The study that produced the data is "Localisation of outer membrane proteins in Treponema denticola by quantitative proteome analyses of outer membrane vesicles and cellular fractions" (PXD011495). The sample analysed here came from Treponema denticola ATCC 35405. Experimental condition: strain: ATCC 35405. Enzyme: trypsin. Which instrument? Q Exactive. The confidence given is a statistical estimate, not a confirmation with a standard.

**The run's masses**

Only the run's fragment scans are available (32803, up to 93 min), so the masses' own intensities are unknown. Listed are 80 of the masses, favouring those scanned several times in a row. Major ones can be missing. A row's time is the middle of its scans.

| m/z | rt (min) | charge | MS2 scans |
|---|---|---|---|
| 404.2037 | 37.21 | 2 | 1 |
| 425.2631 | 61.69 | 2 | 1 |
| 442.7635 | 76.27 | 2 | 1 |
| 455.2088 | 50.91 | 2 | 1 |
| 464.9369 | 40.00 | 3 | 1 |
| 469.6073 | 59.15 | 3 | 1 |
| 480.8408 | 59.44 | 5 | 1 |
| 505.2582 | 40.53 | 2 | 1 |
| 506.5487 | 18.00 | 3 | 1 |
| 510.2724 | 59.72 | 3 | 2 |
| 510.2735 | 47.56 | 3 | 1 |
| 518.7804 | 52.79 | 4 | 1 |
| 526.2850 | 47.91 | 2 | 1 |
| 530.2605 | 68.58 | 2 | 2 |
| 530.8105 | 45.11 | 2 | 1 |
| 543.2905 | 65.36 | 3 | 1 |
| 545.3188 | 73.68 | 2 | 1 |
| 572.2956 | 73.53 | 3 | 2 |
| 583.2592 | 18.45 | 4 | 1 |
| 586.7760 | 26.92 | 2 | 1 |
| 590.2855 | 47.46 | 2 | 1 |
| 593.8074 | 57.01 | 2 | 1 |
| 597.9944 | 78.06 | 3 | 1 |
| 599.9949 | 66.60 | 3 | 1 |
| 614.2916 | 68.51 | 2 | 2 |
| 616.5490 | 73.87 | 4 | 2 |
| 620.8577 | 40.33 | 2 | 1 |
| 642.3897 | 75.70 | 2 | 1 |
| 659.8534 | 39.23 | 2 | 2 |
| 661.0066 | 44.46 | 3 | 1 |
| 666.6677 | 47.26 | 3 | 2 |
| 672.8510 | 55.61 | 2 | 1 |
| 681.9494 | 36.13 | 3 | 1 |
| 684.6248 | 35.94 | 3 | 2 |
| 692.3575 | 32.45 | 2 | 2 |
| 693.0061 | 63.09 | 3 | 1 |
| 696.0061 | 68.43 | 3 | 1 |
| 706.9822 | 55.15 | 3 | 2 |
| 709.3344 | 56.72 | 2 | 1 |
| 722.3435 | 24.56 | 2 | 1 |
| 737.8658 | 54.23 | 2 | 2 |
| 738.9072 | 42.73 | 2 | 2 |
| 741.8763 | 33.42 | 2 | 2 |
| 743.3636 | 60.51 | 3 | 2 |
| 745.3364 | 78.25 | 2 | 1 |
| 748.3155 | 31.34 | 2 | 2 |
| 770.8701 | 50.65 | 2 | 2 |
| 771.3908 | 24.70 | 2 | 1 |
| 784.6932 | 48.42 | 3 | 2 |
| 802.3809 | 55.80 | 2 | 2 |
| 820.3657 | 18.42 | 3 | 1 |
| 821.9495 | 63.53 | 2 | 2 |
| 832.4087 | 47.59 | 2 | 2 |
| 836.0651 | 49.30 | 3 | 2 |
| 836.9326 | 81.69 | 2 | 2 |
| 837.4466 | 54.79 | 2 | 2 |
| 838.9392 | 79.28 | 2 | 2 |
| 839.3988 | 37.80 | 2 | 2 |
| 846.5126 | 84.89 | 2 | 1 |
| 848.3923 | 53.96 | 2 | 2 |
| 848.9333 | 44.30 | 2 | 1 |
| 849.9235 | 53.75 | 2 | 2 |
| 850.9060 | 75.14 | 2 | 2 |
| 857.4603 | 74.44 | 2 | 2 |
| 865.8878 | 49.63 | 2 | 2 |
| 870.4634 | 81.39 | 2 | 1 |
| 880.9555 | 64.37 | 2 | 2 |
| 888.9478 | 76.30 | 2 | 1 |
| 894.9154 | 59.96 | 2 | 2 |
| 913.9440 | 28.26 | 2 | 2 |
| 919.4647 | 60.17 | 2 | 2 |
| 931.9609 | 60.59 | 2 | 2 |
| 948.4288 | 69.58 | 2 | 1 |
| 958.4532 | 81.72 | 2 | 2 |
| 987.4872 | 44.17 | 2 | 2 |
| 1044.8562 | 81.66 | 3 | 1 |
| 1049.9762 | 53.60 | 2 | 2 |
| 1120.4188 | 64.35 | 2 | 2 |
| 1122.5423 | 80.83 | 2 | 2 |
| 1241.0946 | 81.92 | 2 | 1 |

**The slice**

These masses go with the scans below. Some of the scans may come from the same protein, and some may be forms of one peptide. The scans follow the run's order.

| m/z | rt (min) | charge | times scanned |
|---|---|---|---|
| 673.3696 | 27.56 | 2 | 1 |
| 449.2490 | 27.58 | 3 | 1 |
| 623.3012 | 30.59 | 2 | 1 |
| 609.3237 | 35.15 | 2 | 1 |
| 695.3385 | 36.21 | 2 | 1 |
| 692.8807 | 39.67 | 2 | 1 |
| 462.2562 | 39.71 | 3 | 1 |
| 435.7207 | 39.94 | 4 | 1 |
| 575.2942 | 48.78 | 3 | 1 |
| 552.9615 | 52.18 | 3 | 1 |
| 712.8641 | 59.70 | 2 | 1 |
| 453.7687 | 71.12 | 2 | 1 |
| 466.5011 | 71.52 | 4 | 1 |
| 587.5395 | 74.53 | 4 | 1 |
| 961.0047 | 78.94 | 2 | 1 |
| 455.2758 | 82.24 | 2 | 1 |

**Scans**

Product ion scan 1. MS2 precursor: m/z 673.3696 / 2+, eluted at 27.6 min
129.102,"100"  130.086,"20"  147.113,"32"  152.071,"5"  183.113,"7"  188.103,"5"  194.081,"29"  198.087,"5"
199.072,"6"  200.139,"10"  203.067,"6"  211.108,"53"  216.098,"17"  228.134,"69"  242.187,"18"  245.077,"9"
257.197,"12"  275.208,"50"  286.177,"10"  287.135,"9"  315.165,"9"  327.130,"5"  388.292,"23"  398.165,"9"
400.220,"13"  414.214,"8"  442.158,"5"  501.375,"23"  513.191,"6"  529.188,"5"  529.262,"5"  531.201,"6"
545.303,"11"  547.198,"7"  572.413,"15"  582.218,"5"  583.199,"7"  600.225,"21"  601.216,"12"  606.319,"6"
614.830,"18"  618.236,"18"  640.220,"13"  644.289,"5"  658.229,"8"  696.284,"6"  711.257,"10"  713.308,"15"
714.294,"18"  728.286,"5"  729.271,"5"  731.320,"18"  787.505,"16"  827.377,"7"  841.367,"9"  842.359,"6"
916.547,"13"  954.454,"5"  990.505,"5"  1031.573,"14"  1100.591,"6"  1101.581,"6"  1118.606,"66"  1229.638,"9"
Best candidate: VQSDENTALIKK
Match confidence: 99%
Other candidates: none found
Protein: VWFA domain-containing protein (TDE_0841, Q73PF8)
Labelled peaks:
147.113  y_1 +K
275.208  y_2 +K
388.292  y_3 +I
501.375  y_4 +L
572.413  y_5 +A
787.505  y_7 +NT
916.547  y_8 +E
1031.573  y_9 +D
1118.606  y_10 +S
228.134  b_2 +VQ
315.165  b_3 +S
129.102  y_1-H2O
130.086  y_1-NH3
257.197  y_2-H2O
1100.591  y_10-H2O
1101.581  y_10-NH3
1229.638  y_11-NH3
614.830  y_11-H2O^2
211.108  b_2-NH3
200.139  a_2
188.103  internal QS-CO
198.087  internal QS-H2O
203.067  internal SD
216.098  internal QS
242.187  internal IK
245.077  internal DE
286.177  internal TAL
287.135  internal NTA
400.220  internal NTAL

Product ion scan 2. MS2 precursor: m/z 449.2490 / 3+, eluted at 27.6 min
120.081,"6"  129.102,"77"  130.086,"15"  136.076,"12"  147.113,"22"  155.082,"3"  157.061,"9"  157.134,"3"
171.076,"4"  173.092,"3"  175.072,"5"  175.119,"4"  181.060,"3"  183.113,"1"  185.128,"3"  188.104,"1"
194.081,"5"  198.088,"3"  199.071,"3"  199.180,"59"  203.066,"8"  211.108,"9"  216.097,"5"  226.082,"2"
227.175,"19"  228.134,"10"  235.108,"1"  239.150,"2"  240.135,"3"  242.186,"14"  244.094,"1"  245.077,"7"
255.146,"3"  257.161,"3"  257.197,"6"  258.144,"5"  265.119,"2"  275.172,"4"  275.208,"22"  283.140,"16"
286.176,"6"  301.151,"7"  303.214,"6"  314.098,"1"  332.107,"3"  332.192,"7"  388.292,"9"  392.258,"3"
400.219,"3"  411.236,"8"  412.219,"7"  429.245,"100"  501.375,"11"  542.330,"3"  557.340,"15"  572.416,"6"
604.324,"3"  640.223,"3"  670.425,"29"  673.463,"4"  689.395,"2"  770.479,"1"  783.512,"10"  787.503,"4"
Same neutral mass as scan 1, at another charge and at about the same time. Shared peaks include that scan's b_2, y_1, y_2, y_3, y_4, y_5 and y_7.
Best candidate: VQSDENTALIKK
Match confidence: 99%
Other candidates: none found
Protein: VWFA domain-containing protein (TDE_0841, Q73PF8)
Labelled peaks:
147.113  y_1 +K
275.208  y_2 +K
388.292  y_3 +I
501.375  y_4 +L
572.416  y_5 +A
673.463  y_6 +T
787.503  y_7 +N
228.134  b_2 +VQ
129.102  y_1-H2O
130.086  y_1-NH3
257.197  y_2-H2O
770.479  y_7-NH3
211.108  b_2-NH3
Probable second peptide in the scan: IILKPGQK (2+), giving b_2 227.175, y_2 275.172, y_3 332.192, y_4 429.245, y_5 557.340, y_6 670.425, y_7 783.512

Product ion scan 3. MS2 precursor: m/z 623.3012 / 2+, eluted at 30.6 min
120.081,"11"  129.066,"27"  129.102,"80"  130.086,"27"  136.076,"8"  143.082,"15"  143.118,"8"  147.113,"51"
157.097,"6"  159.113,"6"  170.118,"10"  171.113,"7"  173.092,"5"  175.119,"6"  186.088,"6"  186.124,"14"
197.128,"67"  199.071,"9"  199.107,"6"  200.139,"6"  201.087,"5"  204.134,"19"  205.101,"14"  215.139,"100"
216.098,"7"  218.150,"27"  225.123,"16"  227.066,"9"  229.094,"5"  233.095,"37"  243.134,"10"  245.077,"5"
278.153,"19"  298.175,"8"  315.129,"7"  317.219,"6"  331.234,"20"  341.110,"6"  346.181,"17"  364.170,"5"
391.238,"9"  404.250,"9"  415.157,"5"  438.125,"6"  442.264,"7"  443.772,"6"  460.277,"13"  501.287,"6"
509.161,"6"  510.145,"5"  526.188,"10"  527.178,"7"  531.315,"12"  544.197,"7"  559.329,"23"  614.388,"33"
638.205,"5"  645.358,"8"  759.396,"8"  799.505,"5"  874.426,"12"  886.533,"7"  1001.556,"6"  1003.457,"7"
Best candidate: EIEDNNAELAK
Match confidence: 99%
Other candidates: none found
Protein: Flagellar Assembly Protein A N-terminal region domain-containing protein (TDE_1398, Q73MV8)
Labelled peaks:
147.113  y_1 +K
218.150  y_2 +A
331.234  y_3 +L
460.277  y_4 +E
531.315  y_5 +A
645.358  y_6 +N
759.396  y_7 +N
874.426  y_8 +D
243.134  b_2 +EI
129.102  y_1-H2O
130.086  y_1-NH3
200.139  y_2-H2O
442.264  y_4-H2O
225.123  b_2-H2O
215.139  a_2
315.129  internal NAE
415.157  internal DNNA

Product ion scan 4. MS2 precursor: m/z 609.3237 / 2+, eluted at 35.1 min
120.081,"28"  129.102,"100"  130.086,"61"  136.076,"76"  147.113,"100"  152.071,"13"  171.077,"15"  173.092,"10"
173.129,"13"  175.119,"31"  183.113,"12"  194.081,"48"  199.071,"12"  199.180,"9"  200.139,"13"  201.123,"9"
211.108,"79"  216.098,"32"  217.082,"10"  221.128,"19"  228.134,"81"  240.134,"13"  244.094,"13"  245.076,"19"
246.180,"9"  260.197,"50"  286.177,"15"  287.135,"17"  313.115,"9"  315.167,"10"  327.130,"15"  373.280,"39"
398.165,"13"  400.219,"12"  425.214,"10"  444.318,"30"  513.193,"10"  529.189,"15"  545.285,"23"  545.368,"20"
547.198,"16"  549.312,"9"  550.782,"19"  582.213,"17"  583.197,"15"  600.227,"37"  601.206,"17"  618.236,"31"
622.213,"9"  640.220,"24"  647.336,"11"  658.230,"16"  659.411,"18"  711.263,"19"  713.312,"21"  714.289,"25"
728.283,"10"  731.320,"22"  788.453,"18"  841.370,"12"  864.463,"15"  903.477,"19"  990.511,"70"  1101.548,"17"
Against scan 1, the neutral mass is about 128.09 Da lighter. The peaks in common include that scan's b_2, b_3 and y_1. Moved by the same mass: scan 1's y_3 to 260.197 (y_2 here), y_4 to 373.280 (y_3 here), y_5 to 444.318 (y_4 here), y_7 to 659.411 (y_6 here), y_8 to 788.453 (y_7 here).
Best candidate: VQSDENTALIK
Match confidence: 99%
Other candidates: none found
Protein: VWFA domain-containing protein (TDE_0841, Q73PF8)
Labelled peaks:
147.113  y_1 +K
260.197  y_2 +I
373.280  y_3 +L
444.318  y_4 +A
545.368  y_5 +T
659.411  y_6 +N
788.453  y_7 +E
903.477  y_8 +D
990.511  y_9 +S
228.134  b_2 +VQ
315.167  b_3 +S
129.102  y_1-H2O
130.086  y_1-NH3
1101.548  y_10-NH3
550.782  y_10-H2O^2
211.108  b_2-NH3
200.139  a_2
173.092  internal TA
216.098  internal QS
217.082  internal DE-CO
244.094  internal EN
245.076  internal DE
286.177  internal TAL
287.135  internal NTA
400.219  internal NTAL

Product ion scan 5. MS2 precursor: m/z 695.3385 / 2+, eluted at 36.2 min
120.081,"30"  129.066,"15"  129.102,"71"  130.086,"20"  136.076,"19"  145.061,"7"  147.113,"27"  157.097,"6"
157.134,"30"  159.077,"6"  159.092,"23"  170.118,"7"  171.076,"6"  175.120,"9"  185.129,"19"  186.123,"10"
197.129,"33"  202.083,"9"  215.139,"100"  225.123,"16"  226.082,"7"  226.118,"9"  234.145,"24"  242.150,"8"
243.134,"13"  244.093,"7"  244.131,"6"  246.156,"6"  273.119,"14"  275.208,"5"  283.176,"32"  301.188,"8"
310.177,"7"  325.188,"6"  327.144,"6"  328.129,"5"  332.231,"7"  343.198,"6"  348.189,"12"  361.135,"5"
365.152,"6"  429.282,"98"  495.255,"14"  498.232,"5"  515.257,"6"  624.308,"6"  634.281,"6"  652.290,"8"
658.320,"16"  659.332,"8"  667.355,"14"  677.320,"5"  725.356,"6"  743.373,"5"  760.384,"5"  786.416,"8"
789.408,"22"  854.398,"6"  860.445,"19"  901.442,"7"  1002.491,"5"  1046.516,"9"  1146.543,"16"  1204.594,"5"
Best candidate: EIGSTDKYFNSK with an M+1 precursor
Match confidence: 99%
Other candidates: none found
Protein: PD-(D/E)XK endonuclease-like domain-containing protein (TDE_0086, Q73RK2)
Labelled peaks:
147.113  y_1 +K
234.145  y_2 +S
348.189  y_3 +N
495.255  y_4 +F
658.320  y_5 +Y
786.416  y_6 +K
901.442  y_7 +D
1002.491  y_8 +T
1146.543  y_10 +GS
243.134  b_2 +EI
129.102  y_1-H2O
130.086  y_1-NH3
225.123  b_2-H2O
215.139  a_2
361.135  internal GSTD
120.081  Imm-F
136.076  Imm-Y

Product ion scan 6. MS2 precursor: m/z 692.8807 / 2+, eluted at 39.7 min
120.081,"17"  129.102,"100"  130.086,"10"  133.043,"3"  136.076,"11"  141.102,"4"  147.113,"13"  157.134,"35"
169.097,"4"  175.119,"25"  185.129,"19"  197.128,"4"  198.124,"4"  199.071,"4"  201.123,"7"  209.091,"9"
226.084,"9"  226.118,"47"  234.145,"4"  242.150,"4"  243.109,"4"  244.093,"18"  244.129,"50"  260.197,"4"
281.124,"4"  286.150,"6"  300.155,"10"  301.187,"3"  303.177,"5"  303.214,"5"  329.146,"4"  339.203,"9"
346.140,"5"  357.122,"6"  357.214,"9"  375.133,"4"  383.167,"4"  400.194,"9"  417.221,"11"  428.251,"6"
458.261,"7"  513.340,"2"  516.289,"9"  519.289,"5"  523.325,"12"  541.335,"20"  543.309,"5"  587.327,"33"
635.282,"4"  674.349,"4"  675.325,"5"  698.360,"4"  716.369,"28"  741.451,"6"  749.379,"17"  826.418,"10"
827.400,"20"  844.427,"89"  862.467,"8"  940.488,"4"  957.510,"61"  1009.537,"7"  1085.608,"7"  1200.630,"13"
Best candidate: ALDKIQEAVNQR
Match confidence: 99%
Other candidates: none found
Protein: VWFA domain-containing protein (TDE_0841, Q73PF8)
Labelled peaks:
175.119  y_1 +R
303.177  y_2 +Q
417.221  y_3 +N
516.289  y_4 +V
587.327  y_5 +A
716.369  y_6 +E
844.427  y_7 +Q
957.510  y_8 +I
1085.608  y_9 +K
543.309  y_9^2
1200.630  y_10 +D
185.129  b_2 +AL
300.155  b_3 +D
428.251  b_4 +K
541.335  b_5 +I
286.150  y_2-NH3
400.194  y_3-NH3
698.360  y_6-H2O
826.418  y_7-H2O
827.400  y_7-NH3
940.488  y_8-NH3
523.325  b_5-H2O
157.134  a_2
513.340  a_5
242.150  internal IQ
243.109  internal NQ
244.129  internal DK
329.146  internal QEA
357.214  internal LDK

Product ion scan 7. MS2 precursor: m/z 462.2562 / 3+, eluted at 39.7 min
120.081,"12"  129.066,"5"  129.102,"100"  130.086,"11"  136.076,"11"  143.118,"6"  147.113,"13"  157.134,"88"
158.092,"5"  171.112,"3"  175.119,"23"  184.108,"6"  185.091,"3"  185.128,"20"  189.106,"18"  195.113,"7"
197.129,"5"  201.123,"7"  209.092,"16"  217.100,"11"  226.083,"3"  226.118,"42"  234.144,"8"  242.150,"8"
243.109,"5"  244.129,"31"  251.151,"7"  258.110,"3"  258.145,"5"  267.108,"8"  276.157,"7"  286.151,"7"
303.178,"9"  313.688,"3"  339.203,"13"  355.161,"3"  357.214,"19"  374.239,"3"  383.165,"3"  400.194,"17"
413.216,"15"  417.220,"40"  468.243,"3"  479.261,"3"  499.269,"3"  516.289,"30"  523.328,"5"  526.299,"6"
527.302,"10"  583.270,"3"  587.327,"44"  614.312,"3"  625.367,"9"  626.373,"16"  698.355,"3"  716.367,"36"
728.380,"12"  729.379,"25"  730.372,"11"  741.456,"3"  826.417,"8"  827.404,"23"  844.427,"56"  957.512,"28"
Same neutral mass as scan 6, at another charge and at about the same time. The peaks in common include that scan's y_1, y_2, y_3, y_4, y_5, y_6, y_7 and y_8.
Best candidate: ALDKIQEAVNQR
Match confidence: 99%
Other candidates: none found
Protein: VWFA domain-containing protein (TDE_0841, Q73PF8)
Labelled peaks:
175.119  y_1 +R
303.178  y_2 +Q
417.220  y_3 +N
516.289  y_4 +V
587.327  y_5 +A
716.367  y_6 +E
844.427  y_7 +Q
957.512  y_8 +I
479.261  y_8^2
185.128  b_2 +AL
158.092  y_1-NH3
286.151  y_2-NH3
400.194  y_3-NH3
698.355  y_6-H2O
826.417  y_7-H2O
827.404  y_7-NH3
523.328  b_5-H2O
157.134  a_2
143.118  internal AV-CO
171.112  internal AV
242.150  internal IQ
243.109  internal NQ
244.129  internal DK
258.110  internal QE
357.214  internal LDK
413.216  internal AVNQ

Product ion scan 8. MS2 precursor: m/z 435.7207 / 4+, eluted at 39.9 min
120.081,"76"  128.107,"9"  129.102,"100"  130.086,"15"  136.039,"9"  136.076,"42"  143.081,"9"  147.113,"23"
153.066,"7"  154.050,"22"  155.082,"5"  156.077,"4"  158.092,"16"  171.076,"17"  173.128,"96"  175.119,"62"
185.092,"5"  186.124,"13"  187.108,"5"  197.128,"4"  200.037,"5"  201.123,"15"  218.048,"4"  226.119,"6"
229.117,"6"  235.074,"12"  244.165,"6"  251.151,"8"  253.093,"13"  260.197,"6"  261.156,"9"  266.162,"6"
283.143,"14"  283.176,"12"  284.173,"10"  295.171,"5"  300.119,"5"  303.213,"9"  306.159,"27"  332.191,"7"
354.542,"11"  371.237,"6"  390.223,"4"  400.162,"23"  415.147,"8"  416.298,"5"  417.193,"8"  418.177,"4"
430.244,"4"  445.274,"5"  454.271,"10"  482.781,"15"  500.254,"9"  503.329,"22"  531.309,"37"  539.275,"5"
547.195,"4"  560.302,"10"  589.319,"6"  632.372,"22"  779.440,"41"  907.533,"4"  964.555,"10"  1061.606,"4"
Best candidate: SLSM(+15.99)EDPGKFESLKR
Match confidence: 99%
Other candidates: none found
Protein: VWFA domain-containing protein (TDE_0841, Q73PF8)
Labelled peaks:
175.119  y_1 +R
303.213  y_2 +K
416.298  y_3 +L
503.329  y_4 +S
632.372  y_5 +E
779.440  y_6 +F
390.223  y_6^2
907.533  y_7 +K
454.271  y_7^2
964.555  y_8 +G
482.781  y_8^2
1061.606  y_9 +P
531.309  y_9^2
354.542  y_9^3
201.123  b_2 +SL
158.092  y_1-NH3
173.128  a_2
155.082  internal PG
186.124  internal GK
235.074  internal SM(+15.99)
283.176  internal PGK
430.244  internal PGKF
120.081  Imm-F

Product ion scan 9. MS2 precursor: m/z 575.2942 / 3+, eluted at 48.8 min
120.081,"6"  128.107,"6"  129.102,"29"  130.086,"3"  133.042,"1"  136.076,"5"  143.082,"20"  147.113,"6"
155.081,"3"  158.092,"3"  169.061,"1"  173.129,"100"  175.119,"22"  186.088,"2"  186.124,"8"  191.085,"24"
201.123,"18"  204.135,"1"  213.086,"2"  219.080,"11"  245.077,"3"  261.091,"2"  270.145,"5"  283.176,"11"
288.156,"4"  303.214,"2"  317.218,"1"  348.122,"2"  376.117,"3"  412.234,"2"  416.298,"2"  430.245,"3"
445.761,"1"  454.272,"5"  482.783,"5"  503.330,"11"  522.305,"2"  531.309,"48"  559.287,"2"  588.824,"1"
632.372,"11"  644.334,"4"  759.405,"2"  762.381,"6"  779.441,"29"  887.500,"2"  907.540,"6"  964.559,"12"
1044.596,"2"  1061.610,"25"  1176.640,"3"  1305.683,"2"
Against scan 8, the neutral mass is about 15.99 Da lighter. Recurring here: that scan's y_5, y_6, y_7, y_7^2, y_8, y_8^2, y_9 and y_9^2.
Best candidate: SLSMEDPGKFESLKR
Match confidence: 99%
Other candidates: none found
Protein: VWFA domain-containing protein (TDE_0841, Q73PF8)
Labelled peaks:
175.119  y_1 +R
303.214  y_2 +K
416.298  y_3 +L
503.330  y_4 +S
632.372  y_5 +E
779.441  y_6 +F
907.540  y_7 +K
454.272  y_7^2
964.559  y_8 +G
482.783  y_8^2
1061.610  y_9 +P
531.309  y_9^2
1176.640  y_10 +D
588.824  y_10^2
1305.683  y_11 +E
762.381  y_13^2 +SM
201.123  b_2 +SL
288.156  b_3 +S
158.092  y_1-NH3
445.761  y_7-NH3^2
522.305  y_9-H2O^2
644.334  y_11-H2O^2
270.145  b_3-H2O
173.129  a_2
155.081  internal PG
186.124  internal GK
191.085  internal SM-CO
213.086  internal DP
219.080  internal SM
245.077  internal ED
261.091  internal ME
283.176  internal PGK
348.122  internal SME
376.117  internal MED
430.245  internal PGKF
559.287  internal PGKFE
120.081  Imm-F

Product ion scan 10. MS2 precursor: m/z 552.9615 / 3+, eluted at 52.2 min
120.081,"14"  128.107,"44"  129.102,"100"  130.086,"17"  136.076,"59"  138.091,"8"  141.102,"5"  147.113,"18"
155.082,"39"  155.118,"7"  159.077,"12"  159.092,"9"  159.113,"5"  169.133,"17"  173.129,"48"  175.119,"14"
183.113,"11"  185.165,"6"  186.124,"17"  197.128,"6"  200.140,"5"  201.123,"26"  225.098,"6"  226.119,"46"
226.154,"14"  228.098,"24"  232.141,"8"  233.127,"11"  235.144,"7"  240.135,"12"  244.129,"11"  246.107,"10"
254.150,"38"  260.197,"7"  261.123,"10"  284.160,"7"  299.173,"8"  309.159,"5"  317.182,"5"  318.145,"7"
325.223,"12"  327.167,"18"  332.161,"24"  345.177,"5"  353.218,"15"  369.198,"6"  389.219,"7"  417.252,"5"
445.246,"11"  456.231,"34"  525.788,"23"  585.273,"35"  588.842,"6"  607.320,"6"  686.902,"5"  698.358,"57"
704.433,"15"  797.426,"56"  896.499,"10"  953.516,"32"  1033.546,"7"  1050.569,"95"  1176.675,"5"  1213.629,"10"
Best candidate: VTGSVYPGVVLESHGR
Match confidence: 99%
Other candidates: none found
Protein: Flagellar Assembly Protein A N-terminal region domain-containing protein (TDE_1398, Q73MV8)
Labelled peaks:
175.119  y_1 +R
232.141  y_2 +G
369.198  y_3 +H
456.231  y_4 +S
585.273  y_5 +E
698.358  y_6 +L
797.426  y_7 +V
896.499  y_8 +V
953.516  y_9 +G
1050.569  y_10 +P
525.788  y_10^2
1213.629  y_11 +Y
201.123  b_2 +VT
345.177  b_4 +GS
1033.546  y_10-NH3
183.113  b_2-H2O
240.135  b_3-H2O
327.167  b_4-H2O
173.129  a_2
317.182  a_4
155.082  internal PG
159.077  internal TG
225.098  internal SH
226.119  internal GSV-H2O
228.098  internal TGS-H2O
233.127  internal YP-CO
244.129  internal GSV
246.107  internal TGS
254.150  internal PGV
261.123  internal YP
318.145  internal YPG
353.218  internal PGVV
136.076  Imm-Y

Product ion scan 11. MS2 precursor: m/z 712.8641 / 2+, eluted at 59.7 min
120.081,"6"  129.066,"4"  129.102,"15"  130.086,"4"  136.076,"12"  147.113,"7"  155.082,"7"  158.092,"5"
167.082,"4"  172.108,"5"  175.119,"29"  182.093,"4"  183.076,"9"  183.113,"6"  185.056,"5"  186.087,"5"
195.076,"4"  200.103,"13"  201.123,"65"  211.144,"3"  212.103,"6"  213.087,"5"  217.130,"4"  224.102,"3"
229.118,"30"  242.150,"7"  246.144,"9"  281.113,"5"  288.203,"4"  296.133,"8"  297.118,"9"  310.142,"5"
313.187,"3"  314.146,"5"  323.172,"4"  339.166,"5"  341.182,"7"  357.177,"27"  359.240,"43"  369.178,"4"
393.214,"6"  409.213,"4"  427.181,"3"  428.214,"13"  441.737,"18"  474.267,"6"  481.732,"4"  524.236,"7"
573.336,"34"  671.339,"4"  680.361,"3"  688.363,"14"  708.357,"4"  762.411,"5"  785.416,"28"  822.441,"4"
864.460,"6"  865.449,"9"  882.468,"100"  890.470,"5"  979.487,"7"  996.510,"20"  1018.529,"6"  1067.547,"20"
Best candidate: DLQANPPDVDALR with an M+1 precursor
Match confidence: 99%
Other candidates: none found
Protein: Flagellar Assembly Protein A N-terminal region domain-containing protein (TDE_1398, Q73MV8)
Labelled peaks:
175.119  y_1 +R
288.203  y_2 +L
359.240  y_3 +A
474.267  y_4 +D
573.336  y_5 +V
688.363  y_6 +D
785.416  y_7 +P
393.214  y_7^2
882.468  y_8 +P
441.737  y_8^2
996.510  y_9 +N
1067.547  y_10 +A
229.118  b_2 +DL
357.177  b_3 +Q
428.214  b_4 +A
158.092  y_1-NH3
671.339  y_6-NH3
864.460  y_8-H2O
865.449  y_8-NH3
979.487  y_9-NH3
339.166  b_3-H2O
201.123  a_2
172.108  internal QA-CO
186.087  internal AN
200.103  internal QA
212.103  internal NP
213.087  internal PD
242.150  internal LQ
310.142  internal PPD
313.187  internal LQA
314.146  internal QAN
427.181  internal PDVD
524.236  internal PPDVD

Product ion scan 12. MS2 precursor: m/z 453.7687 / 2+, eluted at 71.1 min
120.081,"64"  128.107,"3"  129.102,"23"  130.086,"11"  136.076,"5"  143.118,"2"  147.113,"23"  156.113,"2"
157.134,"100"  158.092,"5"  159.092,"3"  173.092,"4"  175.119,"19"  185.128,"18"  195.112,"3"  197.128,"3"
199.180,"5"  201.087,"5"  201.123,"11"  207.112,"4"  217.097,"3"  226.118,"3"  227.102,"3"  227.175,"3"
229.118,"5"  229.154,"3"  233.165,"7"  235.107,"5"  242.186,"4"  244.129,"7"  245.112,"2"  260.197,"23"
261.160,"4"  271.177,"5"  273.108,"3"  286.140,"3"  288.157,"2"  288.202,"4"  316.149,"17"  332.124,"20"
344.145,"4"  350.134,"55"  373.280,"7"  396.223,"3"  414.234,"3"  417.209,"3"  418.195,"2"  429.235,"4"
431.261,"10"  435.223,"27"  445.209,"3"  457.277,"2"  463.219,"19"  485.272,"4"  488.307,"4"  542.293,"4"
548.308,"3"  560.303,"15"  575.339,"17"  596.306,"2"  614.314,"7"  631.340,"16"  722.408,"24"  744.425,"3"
Best candidate: ALFSDIIK
Match confidence: 99%
Other candidates: none found
Protein: VWFA domain-containing protein (TDE_0841, Q73PF8)
Labelled peaks:
147.113  y_1 +K
260.197  y_2 +I
373.280  y_3 +I
488.307  y_4 +D
575.339  y_5 +S
722.408  y_6 +F
185.128  b_2 +AL
129.102  y_1-H2O
130.086  y_1-NH3
242.186  y_2-H2O
157.134  a_2
199.180  internal II-CO
201.123  internal DI-CO
207.112  internal FS-CO
217.097  internal FS-H2O
227.175  internal II
229.118  internal DI
233.165  internal LF-CO
235.107  internal FS
261.160  internal LF
316.149  internal SDI
332.124  internal FSD-H2O
350.134  internal FSD
429.235  internal SDII
463.219  internal LFSD
120.081  Imm-F

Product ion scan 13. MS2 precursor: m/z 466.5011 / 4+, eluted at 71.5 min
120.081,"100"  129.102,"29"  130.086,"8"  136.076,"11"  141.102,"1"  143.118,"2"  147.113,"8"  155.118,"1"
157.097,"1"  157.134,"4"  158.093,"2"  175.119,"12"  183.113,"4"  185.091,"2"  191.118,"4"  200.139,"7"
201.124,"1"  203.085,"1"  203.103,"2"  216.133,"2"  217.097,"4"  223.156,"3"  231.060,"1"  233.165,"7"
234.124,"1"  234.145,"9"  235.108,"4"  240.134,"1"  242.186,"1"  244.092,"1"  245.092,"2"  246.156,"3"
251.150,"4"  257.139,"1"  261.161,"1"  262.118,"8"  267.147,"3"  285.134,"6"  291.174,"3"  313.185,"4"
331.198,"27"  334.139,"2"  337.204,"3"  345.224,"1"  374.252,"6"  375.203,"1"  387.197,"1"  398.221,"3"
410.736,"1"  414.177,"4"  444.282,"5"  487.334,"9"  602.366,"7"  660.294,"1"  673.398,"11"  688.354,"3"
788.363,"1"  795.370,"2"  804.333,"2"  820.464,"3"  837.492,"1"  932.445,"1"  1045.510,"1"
Best candidate: IFNLKENFEFHIPSK
Match confidence: 98%
Other candidates: none found
Protein: Flagellar Assembly Protein A N-terminal region domain-containing protein (TDE_1398, Q73MV8)
Labelled peaks:
147.113  y_1 +K
234.145  y_2 +S
331.198  y_3 +P
444.282  y_4 +I
291.174  y_5^2 +H
688.354  y_11^2
261.161  b_2 +IF
375.203  b_3 +N
129.102  y_1-H2O
130.086  y_1-NH3
216.133  y_2-H2O
313.185  y_3-H2O
157.097  y_3-H2O^2
233.165  a_2
185.091  internal PS
223.156  internal HI-CO
234.124  internal FN-CO
242.186  internal LK
244.092  internal EN
251.150  internal HI
257.139  internal FH-CO
262.118  internal FN
285.134  internal FH
398.221  internal FHI
414.177  internal EFH
120.081  Imm-F

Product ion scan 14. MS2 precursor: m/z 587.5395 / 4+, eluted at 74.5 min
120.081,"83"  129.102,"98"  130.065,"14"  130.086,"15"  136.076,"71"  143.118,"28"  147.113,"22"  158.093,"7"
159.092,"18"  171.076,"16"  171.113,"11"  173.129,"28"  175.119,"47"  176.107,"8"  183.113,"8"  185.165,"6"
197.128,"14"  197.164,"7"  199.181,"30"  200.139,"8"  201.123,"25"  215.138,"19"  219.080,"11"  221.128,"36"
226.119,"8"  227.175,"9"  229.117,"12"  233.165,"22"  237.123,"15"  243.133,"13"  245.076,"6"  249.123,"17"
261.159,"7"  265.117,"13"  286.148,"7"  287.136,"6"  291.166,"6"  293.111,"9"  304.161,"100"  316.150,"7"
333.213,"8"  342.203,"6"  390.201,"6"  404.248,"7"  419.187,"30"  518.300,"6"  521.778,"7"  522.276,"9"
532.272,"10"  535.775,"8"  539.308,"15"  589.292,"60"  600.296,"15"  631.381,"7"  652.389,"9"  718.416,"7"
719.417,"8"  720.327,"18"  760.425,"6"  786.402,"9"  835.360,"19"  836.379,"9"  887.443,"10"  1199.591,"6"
Best candidate: IIKHDNWYEITVDMGLDER
Match confidence: 99%
Other candidates: none found
Protein: VWFA domain-containing protein (TDE_0841, Q73PF8)
Labelled peaks:
175.119  y_1 +R
304.161  y_2 +E
419.187  y_3 +D
532.272  y_4 +L
589.292  y_5 +G
720.327  y_6 +M
835.360  y_7 +D
227.175  b_2 +II
535.775  b_8^2
1199.591  b_9 +E
600.296  b_9^2
158.093  y_1-NH3
286.148  y_2-H2O
287.136  y_2-NH3
199.181  a_2
316.150  internal TVD
136.076  Imm-Y
159.092  Imm-W

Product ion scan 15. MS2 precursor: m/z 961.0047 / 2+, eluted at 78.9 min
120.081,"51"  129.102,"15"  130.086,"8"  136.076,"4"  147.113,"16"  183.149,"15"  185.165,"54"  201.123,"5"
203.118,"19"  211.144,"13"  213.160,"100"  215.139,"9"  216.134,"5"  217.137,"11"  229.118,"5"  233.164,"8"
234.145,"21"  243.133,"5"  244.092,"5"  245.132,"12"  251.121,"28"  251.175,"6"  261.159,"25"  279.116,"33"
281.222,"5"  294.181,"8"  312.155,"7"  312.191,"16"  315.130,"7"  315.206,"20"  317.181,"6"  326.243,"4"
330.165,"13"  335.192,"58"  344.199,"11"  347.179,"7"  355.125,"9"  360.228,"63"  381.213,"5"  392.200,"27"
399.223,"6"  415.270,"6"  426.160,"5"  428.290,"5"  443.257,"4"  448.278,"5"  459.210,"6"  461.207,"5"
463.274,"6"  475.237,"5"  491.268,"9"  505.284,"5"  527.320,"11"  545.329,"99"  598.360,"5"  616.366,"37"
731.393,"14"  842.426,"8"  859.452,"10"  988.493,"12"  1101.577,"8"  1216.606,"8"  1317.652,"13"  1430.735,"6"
Best candidate: VLFMLTDLEQDAPITSK
Match confidence: 99%
Other candidates: none found
Protein: VWFA domain-containing protein (TDE_0841, Q73PF8)
Labelled peaks:
147.113  y_1 +K
234.145  y_2 +S
335.192  y_3 +T
448.278  y_4 +I
545.329  y_5 +P
616.366  y_6 +A
731.393  y_7 +D
859.452  y_8 +Q
988.493  y_9 +E
1101.577  y_10 +L
1216.606  y_11 +D
1317.652  y_12 +T
1430.735  y_13 +L
213.160  b_2 +VL
360.228  b_3 +F
491.268  b_4 +M
129.102  y_1-H2O
130.086  y_1-NH3
216.134  y_2-H2O
317.181  y_3-H2O
527.320  y_5-H2O
598.360  y_6-H2O
842.426  y_8-NH3
185.165  a_2
463.274  a_4
183.149  internal PI-CO
201.123  internal DL-CO
211.144  internal PI
215.139  internal LT
217.137  internal ML-CO
229.118  internal DL
233.164  internal LF-CO
243.133  internal LE
244.092  internal QD
245.132  internal ML
251.121  internal FM-CO
261.159  internal LF
279.116  internal FM
294.181  internal PIT-H2O
312.155  internal LTD-H2O
312.191  internal PIT
315.130  internal QDA
330.165  internal LTD
392.200  internal LFM
399.223  internal PITS
459.210  internal TDLE
461.207  internal MLTD
505.284  internal LFML
120.081  Imm-F

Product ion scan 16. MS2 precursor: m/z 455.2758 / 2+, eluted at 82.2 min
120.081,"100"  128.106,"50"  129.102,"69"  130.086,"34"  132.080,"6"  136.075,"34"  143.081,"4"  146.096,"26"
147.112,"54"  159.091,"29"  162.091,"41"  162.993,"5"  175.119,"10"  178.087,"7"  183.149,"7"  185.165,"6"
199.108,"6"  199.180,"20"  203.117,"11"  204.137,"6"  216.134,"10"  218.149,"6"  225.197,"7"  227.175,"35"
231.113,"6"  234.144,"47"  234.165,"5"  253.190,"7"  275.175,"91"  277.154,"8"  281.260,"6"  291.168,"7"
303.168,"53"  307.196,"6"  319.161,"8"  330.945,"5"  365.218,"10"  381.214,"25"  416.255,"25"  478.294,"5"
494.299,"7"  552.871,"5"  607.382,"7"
Best candidate: not identified

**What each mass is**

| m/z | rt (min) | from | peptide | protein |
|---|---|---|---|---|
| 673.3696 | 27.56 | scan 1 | VQSDENTALIKK | VWFA domain-containing protein (Q73PF8) |
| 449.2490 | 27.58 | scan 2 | VQSDENTALIKK | VWFA domain-containing protein (Q73PF8) |
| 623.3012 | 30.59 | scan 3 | EIEDNNAELAK | Flagellar Assembly Protein A N-terminal region domain-containing protein (Q73MV8) |
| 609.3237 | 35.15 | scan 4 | VQSDENTALIK | VWFA domain-containing protein (Q73PF8) |
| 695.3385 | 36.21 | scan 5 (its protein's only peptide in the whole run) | EIGSTDKYFNSK with an M+1 precursor | PD-(D/E)XK endonuclease-like domain-containing protein (Q73RK2) (rests on one peptide) |
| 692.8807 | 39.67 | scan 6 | ALDKIQEAVNQR | VWFA domain-containing protein (Q73PF8) |
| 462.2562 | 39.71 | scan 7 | ALDKIQEAVNQR | VWFA domain-containing protein (Q73PF8) |
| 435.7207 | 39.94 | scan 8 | SLSM(+15.99)EDPGKFESLKR | VWFA domain-containing protein (Q73PF8) |
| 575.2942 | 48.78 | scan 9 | SLSMEDPGKFESLKR | VWFA domain-containing protein (Q73PF8) |
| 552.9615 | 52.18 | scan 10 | VTGSVYPGVVLESHGR | Flagellar Assembly Protein A N-terminal region domain-containing protein (Q73MV8) |
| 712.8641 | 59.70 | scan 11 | DLQANPPDVDALR with an M+1 precursor | Flagellar Assembly Protein A N-terminal region domain-containing protein (Q73MV8) |
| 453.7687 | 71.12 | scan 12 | ALFSDIIK | VWFA domain-containing protein (Q73PF8) |
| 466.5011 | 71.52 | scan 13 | IFNLKENFEFHIPSK | Flagellar Assembly Protein A N-terminal region domain-containing protein (Q73MV8) |
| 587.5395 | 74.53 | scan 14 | IIKHDNWYEITVDMGLDER | VWFA domain-containing protein (Q73PF8) |
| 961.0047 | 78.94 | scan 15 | VLFMLTDLEQDAPITSK | VWFA domain-containing protein (Q73PF8) |
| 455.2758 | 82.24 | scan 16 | no label | - |

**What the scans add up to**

- Scans 1, 2, 4, 6, 7, 8, 9, 12, 14 and 15: 7 peptides of VWFA domain-containing protein (TDE_0841, Q73PF8). These scans cover residues 38-52, 114-125, 133-149, 167-185, 192-199 and 206-217 of its 220 residues.
- Scans 3, 10, 11 and 13: 4 peptides of Flagellar Assembly Protein A N-terminal region domain-containing protein (TDE_1398, Q73MV8). These scans cover residues 618-628, 632-644, 661-675 and 678-693 of its 728 residues.